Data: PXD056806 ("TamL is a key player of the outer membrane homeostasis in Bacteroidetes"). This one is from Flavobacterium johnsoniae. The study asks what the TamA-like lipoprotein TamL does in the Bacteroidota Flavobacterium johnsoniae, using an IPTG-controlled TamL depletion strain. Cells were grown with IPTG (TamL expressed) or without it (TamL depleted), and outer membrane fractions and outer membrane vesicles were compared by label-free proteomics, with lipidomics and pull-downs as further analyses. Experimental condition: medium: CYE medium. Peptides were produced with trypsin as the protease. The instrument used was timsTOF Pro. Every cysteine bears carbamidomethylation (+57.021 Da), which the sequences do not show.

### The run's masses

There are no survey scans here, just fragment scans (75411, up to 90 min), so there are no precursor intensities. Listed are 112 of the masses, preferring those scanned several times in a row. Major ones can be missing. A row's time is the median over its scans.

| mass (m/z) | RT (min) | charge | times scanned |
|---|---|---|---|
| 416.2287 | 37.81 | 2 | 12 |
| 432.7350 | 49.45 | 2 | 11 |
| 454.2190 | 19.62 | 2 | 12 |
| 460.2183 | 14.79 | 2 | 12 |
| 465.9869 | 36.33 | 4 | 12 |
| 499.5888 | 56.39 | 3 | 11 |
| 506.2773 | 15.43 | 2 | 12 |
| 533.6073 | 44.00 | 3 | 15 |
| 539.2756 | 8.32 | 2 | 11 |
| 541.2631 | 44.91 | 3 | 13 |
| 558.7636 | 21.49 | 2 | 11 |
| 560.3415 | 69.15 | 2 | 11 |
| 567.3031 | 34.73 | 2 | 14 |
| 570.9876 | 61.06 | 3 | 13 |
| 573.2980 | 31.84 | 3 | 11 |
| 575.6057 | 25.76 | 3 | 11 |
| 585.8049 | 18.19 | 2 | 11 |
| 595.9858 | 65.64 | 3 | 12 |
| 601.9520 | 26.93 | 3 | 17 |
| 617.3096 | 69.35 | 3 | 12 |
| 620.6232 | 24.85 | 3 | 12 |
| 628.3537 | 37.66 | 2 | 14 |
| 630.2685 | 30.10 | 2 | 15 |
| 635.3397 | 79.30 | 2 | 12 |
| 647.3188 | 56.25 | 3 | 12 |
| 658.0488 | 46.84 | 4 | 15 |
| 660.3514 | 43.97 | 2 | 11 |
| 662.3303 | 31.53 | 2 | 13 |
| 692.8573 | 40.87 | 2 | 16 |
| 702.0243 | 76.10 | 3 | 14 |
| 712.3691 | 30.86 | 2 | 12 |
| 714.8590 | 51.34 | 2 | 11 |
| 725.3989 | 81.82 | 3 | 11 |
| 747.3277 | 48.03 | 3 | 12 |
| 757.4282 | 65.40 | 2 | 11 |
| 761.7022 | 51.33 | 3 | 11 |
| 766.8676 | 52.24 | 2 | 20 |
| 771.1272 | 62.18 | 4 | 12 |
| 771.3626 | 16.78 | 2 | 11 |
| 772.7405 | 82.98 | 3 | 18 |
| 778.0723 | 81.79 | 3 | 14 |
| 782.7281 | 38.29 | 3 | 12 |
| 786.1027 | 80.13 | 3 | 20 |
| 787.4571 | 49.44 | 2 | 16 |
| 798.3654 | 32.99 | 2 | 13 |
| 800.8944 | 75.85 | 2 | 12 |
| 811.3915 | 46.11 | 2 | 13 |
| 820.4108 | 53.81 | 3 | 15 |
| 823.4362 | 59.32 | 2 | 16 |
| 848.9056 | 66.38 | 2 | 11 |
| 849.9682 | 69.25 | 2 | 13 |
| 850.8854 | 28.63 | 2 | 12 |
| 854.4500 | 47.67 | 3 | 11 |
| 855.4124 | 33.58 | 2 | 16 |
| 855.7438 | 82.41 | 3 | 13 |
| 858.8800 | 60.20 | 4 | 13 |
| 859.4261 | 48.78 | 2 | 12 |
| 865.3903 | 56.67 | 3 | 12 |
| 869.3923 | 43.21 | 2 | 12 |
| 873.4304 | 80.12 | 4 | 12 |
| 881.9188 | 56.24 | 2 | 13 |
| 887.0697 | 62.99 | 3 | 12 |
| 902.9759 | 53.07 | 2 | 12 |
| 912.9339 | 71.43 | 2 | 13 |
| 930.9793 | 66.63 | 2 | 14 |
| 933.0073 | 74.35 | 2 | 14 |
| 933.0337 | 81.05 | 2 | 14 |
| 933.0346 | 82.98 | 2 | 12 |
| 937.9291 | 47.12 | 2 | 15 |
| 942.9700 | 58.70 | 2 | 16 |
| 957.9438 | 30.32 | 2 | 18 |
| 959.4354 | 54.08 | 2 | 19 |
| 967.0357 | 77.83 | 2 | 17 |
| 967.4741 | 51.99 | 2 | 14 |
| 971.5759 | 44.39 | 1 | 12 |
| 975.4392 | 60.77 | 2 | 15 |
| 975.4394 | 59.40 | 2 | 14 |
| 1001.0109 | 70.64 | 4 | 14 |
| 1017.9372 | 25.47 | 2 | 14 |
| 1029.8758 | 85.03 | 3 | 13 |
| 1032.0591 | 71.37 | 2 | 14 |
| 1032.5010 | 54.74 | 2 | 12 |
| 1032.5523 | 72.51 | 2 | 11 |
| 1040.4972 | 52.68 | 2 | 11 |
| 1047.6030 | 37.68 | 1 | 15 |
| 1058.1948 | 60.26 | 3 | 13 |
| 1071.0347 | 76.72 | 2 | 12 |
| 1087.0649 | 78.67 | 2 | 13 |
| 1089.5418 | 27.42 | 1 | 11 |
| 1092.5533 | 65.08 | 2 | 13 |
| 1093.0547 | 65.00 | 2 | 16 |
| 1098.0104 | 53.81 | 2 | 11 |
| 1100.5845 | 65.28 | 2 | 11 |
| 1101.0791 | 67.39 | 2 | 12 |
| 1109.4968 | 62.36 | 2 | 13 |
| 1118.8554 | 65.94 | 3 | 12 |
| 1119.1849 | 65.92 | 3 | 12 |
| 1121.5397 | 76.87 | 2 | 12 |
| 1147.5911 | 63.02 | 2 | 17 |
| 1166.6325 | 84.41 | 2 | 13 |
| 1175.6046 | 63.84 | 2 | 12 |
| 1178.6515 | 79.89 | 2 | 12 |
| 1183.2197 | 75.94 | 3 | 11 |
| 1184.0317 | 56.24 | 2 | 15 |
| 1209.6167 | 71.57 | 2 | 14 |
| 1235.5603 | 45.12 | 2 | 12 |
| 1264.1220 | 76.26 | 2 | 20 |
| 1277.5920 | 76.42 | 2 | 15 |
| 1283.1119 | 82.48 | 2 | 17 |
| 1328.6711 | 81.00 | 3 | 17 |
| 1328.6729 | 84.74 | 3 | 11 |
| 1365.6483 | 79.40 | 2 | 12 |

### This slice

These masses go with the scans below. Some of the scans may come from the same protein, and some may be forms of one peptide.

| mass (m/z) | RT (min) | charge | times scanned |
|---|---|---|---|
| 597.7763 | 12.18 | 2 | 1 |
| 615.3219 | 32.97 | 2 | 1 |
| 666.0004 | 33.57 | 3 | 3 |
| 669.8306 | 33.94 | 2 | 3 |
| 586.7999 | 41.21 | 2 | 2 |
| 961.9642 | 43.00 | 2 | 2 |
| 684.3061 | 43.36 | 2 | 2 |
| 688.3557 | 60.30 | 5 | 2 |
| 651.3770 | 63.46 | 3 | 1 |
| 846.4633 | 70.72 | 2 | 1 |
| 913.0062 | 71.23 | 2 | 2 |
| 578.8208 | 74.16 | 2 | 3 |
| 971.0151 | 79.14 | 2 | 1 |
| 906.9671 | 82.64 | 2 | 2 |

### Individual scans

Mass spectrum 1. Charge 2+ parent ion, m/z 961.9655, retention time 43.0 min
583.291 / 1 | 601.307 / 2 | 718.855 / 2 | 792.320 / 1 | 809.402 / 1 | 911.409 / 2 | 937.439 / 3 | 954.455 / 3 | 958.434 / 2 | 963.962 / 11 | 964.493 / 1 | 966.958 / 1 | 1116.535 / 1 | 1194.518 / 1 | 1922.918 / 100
Top hit: LNMEIKEQEGTMTDGVK
Match probability: 60%
Also possible: none
Protein: Copper-containing nitrite reductase (SAMN05444388_105164, A0A1M5NZE9), if the peptide is right
What each peak is:
m/z 937.439: y9
m/z 1194.518: y11
m/z 601.307: b5
m/z 583.291: b5-H2O
m/z 1922.918: precursor

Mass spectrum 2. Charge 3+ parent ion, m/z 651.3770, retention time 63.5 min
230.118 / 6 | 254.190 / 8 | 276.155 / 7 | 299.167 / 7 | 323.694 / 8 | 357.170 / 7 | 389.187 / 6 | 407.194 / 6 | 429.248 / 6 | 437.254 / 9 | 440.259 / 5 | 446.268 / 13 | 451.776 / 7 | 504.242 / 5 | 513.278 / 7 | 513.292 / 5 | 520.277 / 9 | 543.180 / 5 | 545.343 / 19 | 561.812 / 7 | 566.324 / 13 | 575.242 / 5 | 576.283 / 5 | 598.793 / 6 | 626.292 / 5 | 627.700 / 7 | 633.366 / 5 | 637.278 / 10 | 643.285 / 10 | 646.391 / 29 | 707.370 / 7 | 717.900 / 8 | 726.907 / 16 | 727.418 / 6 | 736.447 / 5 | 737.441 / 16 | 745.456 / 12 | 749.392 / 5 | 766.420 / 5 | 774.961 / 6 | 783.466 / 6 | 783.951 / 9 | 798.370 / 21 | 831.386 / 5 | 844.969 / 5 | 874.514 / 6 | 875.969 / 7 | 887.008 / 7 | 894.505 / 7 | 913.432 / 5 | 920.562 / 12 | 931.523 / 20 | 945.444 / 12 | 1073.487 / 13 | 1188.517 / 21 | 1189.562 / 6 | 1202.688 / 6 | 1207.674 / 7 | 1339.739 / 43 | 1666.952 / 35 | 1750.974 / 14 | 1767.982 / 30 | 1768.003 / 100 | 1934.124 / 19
Top hit: AITTILHGLTGEVTVNGKK
Match probability: 99%
Also possible: none
Protein: Copper-containing nitrite reductase (SAMN05444388_105164, A0A1M5NZE9)
What each peak is:
m/z 446.268: y4
m/z 545.343: y5
m/z 646.391: y6
m/z 323.694: y6++
m/z 745.456: y7
m/z 874.514: y8
m/z 931.523: y9
m/z 1202.688: y12
m/z 1339.739: y13
m/z 726.907: y14++
m/z 783.466: y15++
m/z 1666.952: y16
m/z 1768.003: y17
m/z 627.700: y18+++
m/z 920.562: b9
m/z 1207.674: b12
m/z 429.248: y4-NH3
m/z 717.900: y14-H2O++
m/z 1750.974: y17-NH3
m/z 451.776: b9-H2O++
m/z 894.505: b18-H2O++

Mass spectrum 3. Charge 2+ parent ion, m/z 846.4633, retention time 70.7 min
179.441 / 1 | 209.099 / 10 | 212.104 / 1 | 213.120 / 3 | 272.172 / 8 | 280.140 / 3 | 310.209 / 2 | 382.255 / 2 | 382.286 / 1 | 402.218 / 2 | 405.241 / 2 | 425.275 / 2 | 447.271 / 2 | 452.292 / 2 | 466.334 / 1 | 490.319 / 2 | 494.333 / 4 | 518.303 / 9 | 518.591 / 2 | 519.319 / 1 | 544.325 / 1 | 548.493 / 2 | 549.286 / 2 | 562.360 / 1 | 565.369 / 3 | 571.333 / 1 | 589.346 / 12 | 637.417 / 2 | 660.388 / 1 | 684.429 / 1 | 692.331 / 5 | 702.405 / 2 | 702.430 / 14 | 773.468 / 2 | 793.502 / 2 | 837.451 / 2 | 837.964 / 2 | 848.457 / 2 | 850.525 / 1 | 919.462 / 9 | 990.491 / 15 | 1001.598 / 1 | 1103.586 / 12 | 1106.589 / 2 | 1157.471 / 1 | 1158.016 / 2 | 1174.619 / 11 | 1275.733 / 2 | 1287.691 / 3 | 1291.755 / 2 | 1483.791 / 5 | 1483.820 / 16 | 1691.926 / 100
Top hit: HAPVIAIAGGLGSFEPR
Match probability: 99%
Also possible: none
Protein: Ferredoxin--NADP reductase (Fjoh_1507, A5FJT9)
What each peak is:
m/z 272.172: y2
m/z 692.331: y6
m/z 919.462: y9
m/z 990.491: y10
m/z 1103.586: y11
m/z 1174.619: y12
m/z 1287.691: y13
m/z 1483.820: y15
m/z 518.303: b5
m/z 589.346: b6
m/z 702.430: b7
m/z 773.468: b8
m/z 571.333: b6-H2O
m/z 684.429: b7-H2O
m/z 837.451: precursor-H2O++
m/z 837.964: precursor-NH3++
m/z 1691.926: precursor
m/z 494.333: int PVIAI
m/z 565.369: int PVIAIA

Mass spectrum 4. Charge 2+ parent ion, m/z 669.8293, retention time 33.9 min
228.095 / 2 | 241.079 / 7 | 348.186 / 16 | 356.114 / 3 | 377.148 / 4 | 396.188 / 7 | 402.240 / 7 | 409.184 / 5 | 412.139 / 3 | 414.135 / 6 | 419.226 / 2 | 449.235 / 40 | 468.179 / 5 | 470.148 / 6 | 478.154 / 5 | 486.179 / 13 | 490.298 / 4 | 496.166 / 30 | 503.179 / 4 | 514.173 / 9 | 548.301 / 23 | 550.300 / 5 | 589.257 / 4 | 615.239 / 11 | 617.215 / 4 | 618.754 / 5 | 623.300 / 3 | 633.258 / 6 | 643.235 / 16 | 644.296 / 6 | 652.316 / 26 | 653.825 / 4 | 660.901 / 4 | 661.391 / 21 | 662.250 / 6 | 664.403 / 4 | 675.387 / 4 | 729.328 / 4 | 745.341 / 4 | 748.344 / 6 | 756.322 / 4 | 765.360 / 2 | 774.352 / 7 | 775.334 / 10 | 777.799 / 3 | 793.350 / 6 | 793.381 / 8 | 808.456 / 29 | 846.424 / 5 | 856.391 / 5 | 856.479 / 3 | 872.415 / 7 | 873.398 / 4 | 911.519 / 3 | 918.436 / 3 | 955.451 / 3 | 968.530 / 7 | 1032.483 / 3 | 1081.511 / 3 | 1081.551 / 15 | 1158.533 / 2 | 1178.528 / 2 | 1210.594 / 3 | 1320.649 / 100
Top hit: QEDGTFIVTSNK
Match probability: 99%
Also possible: none
Protein: Ferredoxin--NADP reductase (Fjoh_1507, A5FJT9)
What each peak is:
m/z 348.186: y3
m/z 449.235: y4
m/z 548.301: y5
m/z 661.391: y6
m/z 808.456: y7
m/z 1081.551: y10
m/z 1210.594: y11
m/z 241.079: b2-NH3
m/z 514.173: b5-NH3
m/z 872.415: b8-H2O
m/z 873.398: b8-NH3
m/z 419.226: int GTFI

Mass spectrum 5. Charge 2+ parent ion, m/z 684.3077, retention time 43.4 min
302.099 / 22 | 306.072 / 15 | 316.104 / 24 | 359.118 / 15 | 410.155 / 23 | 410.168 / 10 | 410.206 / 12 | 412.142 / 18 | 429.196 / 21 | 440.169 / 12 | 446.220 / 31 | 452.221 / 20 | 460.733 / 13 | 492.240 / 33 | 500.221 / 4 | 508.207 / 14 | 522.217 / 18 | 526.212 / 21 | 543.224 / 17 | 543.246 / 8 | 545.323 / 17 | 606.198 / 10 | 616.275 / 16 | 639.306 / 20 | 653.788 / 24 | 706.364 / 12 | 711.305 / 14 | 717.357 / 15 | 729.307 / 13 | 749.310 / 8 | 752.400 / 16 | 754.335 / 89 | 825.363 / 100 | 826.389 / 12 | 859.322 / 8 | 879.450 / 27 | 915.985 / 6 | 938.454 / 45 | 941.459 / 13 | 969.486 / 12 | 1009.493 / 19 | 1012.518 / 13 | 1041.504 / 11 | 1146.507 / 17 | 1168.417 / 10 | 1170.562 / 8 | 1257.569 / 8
Top hit: NDEALADFSTER
Match probability: 99%
Also possible: none
Protein: Vacuolar membrane protease (SAMN05444388_10866, A0A1M5RB94)
What each peak is:
m/z 492.240: y4
m/z 639.306: y5
m/z 754.335: y6
m/z 825.363: y7
m/z 938.454: y8
m/z 1009.493: y9
m/z 359.118: b3
m/z 543.246: b5
m/z 729.307: b7
m/z 460.733: y8-H2O++
m/z 412.142: b4-H2O
m/z 526.212: b5-NH3
m/z 429.196: int DEAL

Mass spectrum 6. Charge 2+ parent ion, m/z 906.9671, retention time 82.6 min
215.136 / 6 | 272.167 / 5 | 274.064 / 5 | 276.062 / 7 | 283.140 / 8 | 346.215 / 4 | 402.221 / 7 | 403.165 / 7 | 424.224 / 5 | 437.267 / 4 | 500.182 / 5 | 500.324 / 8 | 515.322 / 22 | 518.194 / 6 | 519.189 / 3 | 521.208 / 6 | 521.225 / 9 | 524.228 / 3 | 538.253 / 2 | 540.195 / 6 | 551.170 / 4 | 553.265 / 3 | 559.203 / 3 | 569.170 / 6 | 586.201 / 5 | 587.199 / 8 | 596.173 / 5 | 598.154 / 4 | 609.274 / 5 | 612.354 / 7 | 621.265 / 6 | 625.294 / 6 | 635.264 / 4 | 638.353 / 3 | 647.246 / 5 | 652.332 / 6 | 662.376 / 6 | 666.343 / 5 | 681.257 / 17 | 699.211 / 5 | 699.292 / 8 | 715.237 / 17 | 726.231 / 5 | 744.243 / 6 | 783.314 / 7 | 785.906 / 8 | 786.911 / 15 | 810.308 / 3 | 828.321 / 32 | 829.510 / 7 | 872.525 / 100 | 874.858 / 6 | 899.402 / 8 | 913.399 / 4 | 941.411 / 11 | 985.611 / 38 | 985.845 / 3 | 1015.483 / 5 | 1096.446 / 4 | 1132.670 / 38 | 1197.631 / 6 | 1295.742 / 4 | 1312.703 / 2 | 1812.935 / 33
Top hit: IECDYFIPLFGLTPK
Match probability: 99%
Also possible: none
Protein: Ferredoxin--NADP reductase (Fjoh_1507, A5FJT9)
What each peak is:
m/z 515.322: y5
m/z 872.525: y8
m/z 985.611: y9
m/z 1132.670: y10
m/z 1295.742: y11
m/z 785.906: y13++
m/z 403.165: b3
m/z 518.194: b4
m/z 681.257: b5
m/z 828.321: b6
m/z 941.411: b7
m/z 500.182: b4-H2O
m/z 810.308: b6-H2O
m/z 1812.935: precursor
m/z 424.224: int YFI
m/z 586.201: int CDYF

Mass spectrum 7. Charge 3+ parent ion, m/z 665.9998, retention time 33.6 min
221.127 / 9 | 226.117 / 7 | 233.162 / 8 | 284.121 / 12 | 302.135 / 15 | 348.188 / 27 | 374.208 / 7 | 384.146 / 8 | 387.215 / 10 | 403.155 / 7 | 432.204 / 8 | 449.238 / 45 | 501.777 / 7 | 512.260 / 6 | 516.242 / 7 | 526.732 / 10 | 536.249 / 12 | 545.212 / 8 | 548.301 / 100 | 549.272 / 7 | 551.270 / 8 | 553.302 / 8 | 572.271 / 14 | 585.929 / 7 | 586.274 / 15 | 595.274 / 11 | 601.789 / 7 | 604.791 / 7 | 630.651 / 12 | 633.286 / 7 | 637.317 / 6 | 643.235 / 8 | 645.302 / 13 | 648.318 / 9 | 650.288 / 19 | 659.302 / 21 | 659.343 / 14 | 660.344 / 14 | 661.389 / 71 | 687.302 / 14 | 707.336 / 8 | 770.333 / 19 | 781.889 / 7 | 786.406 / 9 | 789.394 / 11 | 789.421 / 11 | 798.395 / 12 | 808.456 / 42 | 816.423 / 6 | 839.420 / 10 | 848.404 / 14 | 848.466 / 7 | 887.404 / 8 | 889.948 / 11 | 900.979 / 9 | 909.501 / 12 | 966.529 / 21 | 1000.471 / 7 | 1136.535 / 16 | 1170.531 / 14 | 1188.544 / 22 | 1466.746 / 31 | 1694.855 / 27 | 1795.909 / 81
Against scan 4, the neutral mass is about 657.33 Da heavier. Shared peaks include that scan's y3, y4, y5, y6 and y7.
Top hit: AETVEKQEDGTFIVTSNK
Match probability: 99%
Also possible: none
Protein: Ferredoxin--NADP reductase (Fjoh_1507, A5FJT9)
What each peak is:
m/z 348.188: y3
m/z 449.238: y4
m/z 548.301: y5
m/z 661.389: y6
m/z 808.456: y7
m/z 909.501: y8
m/z 966.529: y9
m/z 1466.746: y13
m/z 798.395: y14++
m/z 1694.855: y15
m/z 1795.909: y16
m/z 302.135: b3
m/z 786.406: b7
m/z 1188.544: b11
m/z 432.204: y4-NH3
m/z 789.394: y14-H2O++
m/z 839.420: y15-NH3++
m/z 889.948: y16-NH3++
m/z 284.121: b3-H2O
m/z 1170.531: b11-H2O
m/z 659.302: b12-H2O++

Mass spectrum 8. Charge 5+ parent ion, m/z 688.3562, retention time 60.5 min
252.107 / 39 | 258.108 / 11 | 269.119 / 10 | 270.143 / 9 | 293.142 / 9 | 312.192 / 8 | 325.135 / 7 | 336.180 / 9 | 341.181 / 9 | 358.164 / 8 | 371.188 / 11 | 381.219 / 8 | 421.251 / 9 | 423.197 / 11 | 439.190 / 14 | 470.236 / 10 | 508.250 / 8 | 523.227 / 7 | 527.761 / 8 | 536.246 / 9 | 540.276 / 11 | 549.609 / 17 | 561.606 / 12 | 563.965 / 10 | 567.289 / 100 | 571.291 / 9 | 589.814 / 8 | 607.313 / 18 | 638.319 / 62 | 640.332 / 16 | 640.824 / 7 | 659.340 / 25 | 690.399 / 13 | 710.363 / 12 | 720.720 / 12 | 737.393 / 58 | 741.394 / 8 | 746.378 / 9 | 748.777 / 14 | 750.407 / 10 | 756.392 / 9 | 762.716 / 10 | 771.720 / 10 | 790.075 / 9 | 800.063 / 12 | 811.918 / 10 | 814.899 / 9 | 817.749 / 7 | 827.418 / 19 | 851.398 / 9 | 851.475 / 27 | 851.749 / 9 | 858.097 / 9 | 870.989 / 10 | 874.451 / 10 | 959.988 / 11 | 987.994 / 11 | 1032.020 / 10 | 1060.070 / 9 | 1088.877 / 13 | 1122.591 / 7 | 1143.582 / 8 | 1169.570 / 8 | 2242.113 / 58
Top hit: NHPDNKLPHNIDLHAVTGPGGGATSSLVAPGHEK
Match probability: 90%
Also possible: none
Protein: Copper-containing nitrite reductase (SAMN05444388_105164, A0A1M5NZE9)
What each peak is:
m/z 470.236: y4
m/z 567.289: y5
m/z 638.319: y6
m/z 737.393: y7
m/z 811.918: y18++
m/z 252.107: b2
m/z 640.824: b11++
m/z 2242.113: b22
m/z 771.720: b23+++
m/z 589.814: y12-H2O++
m/z 746.378: b13-NH3++
m/z 814.899: b14-NH3++

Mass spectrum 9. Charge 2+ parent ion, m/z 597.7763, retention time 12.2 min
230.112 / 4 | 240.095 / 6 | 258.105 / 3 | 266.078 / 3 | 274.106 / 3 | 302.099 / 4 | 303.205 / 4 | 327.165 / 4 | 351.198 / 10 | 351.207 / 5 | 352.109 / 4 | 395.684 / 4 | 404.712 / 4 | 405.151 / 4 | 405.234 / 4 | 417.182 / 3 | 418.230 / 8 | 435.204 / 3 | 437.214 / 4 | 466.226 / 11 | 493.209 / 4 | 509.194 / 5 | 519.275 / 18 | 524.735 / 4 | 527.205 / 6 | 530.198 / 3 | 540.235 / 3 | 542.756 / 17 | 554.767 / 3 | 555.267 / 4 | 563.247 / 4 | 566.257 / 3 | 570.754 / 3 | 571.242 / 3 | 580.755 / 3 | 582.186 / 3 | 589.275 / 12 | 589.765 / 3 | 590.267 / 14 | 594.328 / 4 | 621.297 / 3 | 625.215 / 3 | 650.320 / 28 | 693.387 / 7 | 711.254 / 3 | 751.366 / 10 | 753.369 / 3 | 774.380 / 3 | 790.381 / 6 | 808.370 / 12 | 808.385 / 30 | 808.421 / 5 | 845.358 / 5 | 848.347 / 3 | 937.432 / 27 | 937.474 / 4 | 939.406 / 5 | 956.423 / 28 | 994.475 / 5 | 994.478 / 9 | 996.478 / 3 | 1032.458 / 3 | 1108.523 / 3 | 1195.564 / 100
Top hit: EQEGTMTDGVK
Match probability: 90%
Also possible: none
Protein: Copper-containing nitrite reductase (SAMN05444388_105164, A0A1M5NZE9)
What each peak is:
m/z 303.205: y3
m/z 418.230: y4
m/z 519.275: y5
m/z 650.320: y6
m/z 751.366: y7
m/z 808.385: y8
m/z 937.432: y9
m/z 258.105: b2
m/z 790.381: y8-H2O
m/z 524.735: y10-NH3++
m/z 240.095: b2-H2O
m/z 527.205: b5-H2O
m/z 230.112: a2
m/z 274.106: int TDG
Another precursor seems to contribute: SNGEDVKDGFK (2+), giving y5 594.328, y7 808.421, y9 994.478, y10 1108.523

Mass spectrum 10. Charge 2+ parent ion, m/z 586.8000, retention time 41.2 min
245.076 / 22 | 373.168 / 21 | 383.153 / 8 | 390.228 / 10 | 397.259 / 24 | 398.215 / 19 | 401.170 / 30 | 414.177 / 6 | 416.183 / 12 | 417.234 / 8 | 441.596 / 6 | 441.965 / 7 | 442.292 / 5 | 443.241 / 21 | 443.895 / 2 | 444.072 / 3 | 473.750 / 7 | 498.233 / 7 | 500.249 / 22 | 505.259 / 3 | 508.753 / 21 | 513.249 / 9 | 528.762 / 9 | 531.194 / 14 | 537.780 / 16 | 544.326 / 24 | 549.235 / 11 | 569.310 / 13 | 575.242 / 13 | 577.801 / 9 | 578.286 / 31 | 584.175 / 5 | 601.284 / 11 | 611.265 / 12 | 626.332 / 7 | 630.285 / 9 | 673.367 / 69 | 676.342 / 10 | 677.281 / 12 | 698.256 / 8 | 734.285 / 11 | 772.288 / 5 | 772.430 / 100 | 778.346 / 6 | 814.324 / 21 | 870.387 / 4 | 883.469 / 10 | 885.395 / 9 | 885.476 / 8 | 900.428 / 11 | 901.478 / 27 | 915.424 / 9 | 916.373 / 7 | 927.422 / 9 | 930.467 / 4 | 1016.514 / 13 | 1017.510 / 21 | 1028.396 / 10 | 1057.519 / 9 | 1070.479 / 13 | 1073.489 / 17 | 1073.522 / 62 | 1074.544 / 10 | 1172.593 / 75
Top hit: VGDEVEFHLK
Match probability: 99%
Also possible: none
Protein: Copper-containing nitrite reductase (SAMN05444388_105164, A0A1M5NZE9)
What each peak is:
m/z 397.259: y3
m/z 544.326: y4
m/z 673.367: y5
m/z 772.430: y6
m/z 901.478: y7
m/z 1016.514: y8
m/z 508.753: y8++
m/z 1073.522: y9
m/z 401.170: b4
m/z 883.469: y7-H2O
m/z 500.249: y8-NH3++
m/z 528.762: y9-NH3++
m/z 383.153: b4-H2O
m/z 611.265: b6-H2O
m/z 577.801: precursor-H2O++
m/z 578.286: precursor-NH3++
m/z 1172.593: precursor
m/z 245.076: int DE
m/z 414.177: int EFH
m/z 513.249: int VEFH

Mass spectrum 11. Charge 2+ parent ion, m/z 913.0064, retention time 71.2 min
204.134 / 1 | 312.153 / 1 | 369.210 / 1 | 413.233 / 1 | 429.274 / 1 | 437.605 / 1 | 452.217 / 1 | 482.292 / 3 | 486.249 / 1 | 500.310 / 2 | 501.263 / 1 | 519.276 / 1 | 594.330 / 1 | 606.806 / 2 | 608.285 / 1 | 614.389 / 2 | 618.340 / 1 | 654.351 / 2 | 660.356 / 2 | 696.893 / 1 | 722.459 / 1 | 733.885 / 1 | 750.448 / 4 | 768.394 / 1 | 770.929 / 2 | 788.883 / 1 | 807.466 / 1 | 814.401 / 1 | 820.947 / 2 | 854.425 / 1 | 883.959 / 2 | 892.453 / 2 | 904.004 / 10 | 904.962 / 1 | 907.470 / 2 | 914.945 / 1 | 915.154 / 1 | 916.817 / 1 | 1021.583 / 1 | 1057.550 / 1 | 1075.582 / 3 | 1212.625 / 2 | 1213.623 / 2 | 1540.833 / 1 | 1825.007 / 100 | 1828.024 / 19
Relative to scan 2, the neutral mass is about 127.11 Da lighter. Moved by the same mass: that scan's y6 to 519.276 (y5 here), y7 to 618.340 (y6 here), y12 to 1075.582 (y11 here), y13 to 1212.625 (y12 here).
Top hit: AITTILHGLTGEVTVN[+0.9840]GK
Match probability: 80%
Also possible: none
Protein: Copper-containing nitrite reductase (SAMN05444388_105164, A0A1M5NZE9), if the peptide is right
What each peak is:
m/z 204.134: y2
m/z 519.276: y5
m/z 618.340: y6
m/z 1075.582: y11
m/z 1212.625: y12
m/z 606.806: y12++
m/z 820.947: y16++
m/z 500.310: b5
m/z 750.448: b7
m/z 807.466: b8
m/z 501.263: y5-H2O
m/z 1057.550: y11-H2O
m/z 654.351: y13-H2O++
m/z 369.210: b4-H2O
m/z 482.292: b5-H2O
m/z 904.004: precursor-H2O++
m/z 1825.007: precursor
m/z 1213.623: y12 isotope

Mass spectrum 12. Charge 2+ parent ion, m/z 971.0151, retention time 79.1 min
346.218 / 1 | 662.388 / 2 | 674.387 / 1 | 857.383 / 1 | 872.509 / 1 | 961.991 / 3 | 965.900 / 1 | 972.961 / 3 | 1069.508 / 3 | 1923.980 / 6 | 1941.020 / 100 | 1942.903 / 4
Top hit: KIECDYFIPLFGLTPK
Match probability: 60%
Also possible: none
Protein: Ferredoxin--NADP reductase (Fjoh_1507, A5FJT9), if the peptide is right
What each peak is:
m/z 662.388: y6
m/z 872.509: y8
m/z 1069.508: b8
m/z 961.991: precursor-H2O++
m/z 1941.020: precursor

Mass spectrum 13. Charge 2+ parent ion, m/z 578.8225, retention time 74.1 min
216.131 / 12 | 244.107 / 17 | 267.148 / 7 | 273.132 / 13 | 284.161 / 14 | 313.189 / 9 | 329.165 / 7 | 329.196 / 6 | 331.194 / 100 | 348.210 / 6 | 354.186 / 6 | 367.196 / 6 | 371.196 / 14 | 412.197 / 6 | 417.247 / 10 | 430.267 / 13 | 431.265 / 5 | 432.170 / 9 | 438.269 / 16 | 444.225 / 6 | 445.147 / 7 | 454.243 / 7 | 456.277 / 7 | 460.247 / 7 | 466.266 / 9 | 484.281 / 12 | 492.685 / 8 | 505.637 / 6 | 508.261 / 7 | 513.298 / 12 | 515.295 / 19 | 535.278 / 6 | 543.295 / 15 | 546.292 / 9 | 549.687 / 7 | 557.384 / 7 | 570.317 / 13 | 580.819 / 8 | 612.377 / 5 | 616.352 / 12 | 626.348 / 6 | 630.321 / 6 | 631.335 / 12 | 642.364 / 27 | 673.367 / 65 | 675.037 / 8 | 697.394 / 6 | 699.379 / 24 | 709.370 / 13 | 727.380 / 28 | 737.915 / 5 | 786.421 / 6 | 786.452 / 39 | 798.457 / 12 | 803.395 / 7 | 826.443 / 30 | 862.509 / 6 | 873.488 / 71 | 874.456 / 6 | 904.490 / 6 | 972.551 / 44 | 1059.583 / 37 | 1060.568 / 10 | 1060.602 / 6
Top hit: FESHLIVPSK
Match probability: 60%
Also possible: none
Protein: Esterase (BKM63_02045, A0A1J7BZG0), if the peptide is right
What each peak is:
m/z 331.194: y3
m/z 430.267: y4
m/z 727.380: b6
m/z 826.443: b7
m/z 216.131: y2-H2O
m/z 313.189: y3-H2O
m/z 862.509: y8-H2O
m/z 709.370: b6-H2O
m/z 699.379: a6
m/z 570.317: precursor-NH3++
m/z 284.161: int VPS

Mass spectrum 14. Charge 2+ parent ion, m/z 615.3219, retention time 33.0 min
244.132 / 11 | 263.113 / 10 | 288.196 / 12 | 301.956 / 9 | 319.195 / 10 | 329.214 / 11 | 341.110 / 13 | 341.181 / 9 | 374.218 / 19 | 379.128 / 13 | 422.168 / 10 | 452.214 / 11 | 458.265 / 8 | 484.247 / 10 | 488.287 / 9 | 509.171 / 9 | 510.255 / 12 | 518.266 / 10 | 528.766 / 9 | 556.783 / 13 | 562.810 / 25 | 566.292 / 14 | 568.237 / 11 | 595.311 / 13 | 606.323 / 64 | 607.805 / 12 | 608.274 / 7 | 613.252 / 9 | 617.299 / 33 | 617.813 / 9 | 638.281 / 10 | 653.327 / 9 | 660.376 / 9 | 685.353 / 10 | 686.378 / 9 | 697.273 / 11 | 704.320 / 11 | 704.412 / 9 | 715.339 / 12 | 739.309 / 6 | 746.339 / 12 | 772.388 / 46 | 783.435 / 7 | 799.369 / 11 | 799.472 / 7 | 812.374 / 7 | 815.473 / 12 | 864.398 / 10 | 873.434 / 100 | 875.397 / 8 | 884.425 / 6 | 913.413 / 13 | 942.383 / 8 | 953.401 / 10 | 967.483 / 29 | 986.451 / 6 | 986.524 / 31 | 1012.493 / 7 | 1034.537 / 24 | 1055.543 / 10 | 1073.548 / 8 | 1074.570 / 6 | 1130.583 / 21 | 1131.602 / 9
Top hit: VGSLTN[-17.0265]GGELTAK
Match probability: 70%
Also possible: none
Protein: Copper-containing nitrite reductase (SAMN05444388_105164, A0A1M5NZE9), if the peptide is right
What each peak is:
m/z 319.195: y3
m/z 772.388: y8
m/z 873.434: y9
m/z 986.524: y10
m/z 1073.548: y11
m/z 1130.583: y12
m/z 244.132: b3
m/z 458.265: b5
m/z 1012.493: b11
m/z 1055.543: y11-H2O
m/z 528.766: y11-NH3++
m/z 556.783: y12-H2O++
m/z 606.323: precursor-H2O++
m/z 341.110: int N[-17.0265]GGE

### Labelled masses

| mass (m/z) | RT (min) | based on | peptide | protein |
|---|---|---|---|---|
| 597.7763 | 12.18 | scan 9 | EQEGTMTDGVK | Copper-containing nitrite reductase (A0A1M5NZE9) |
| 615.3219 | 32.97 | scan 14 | VGSLTN[-17.0265]GGELTAK (uncertain) | Copper-containing nitrite reductase (A0A1M5NZE9), if the peptide is right |
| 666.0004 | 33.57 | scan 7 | AETVEKQEDGTFIVTSNK | Fjoh_1507 |
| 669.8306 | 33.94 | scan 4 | QEDGTFIVTSNK | Fjoh_1507 |
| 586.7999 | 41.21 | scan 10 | VGDEVEFHLK | Copper-containing nitrite reductase (A0A1M5NZE9) |
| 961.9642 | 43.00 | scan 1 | LNMEIKEQEGTMTDGVK (uncertain) | Copper-containing nitrite reductase (A0A1M5NZE9), if the peptide is right |
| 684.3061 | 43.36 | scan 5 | NDEALADFSTER | Vacuolar membrane protease (A0A1M5RB94) |
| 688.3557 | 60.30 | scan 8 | NHPDNKLPHNIDLHAVTGPGGGATSSLVAPGHEK | Copper-containing nitrite reductase (A0A1M5NZE9) |
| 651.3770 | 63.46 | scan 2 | AITTILHGLTGEVTVNGKK | Copper-containing nitrite reductase (A0A1M5NZE9) |
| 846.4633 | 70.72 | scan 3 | HAPVIAIAGGLGSFEPR | Fjoh_1507 |
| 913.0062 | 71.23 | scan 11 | AITTILHGLTGEVTVN[+0.9840]GK (uncertain) | Copper-containing nitrite reductase (A0A1M5NZE9), if the peptide is right |
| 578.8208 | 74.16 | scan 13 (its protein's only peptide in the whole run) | FESHLIVPSK (uncertain) | Esterase (A0A1J7BZG0), if the peptide is right (rests on one peptide) |
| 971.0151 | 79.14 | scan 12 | KIECDYFIPLFGLTPK (uncertain) | Fjoh_1507, if the peptide is right |
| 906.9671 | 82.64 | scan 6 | IECDYFIPLFGLTPK | Fjoh_1507 |

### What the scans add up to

- Scans 2, 8, 9 and 10: 4 peptides of Copper-containing nitrite reductase (SAMN05444388_105164, A0A1M5NZE9). These scans cover residues 72-82, 101-144 and 419-437 of its 479 residues. Scans 1, 11 and 14 may belong here too.
- Scans 3, 4, 6 and 7: 4 peptides of Ferredoxin--NADP reductase (Fjoh_1507, A5FJT9). These scans cover residues 86-103, 108-124 and 236-250 of its 350 residues. Scan 12 may belong here too.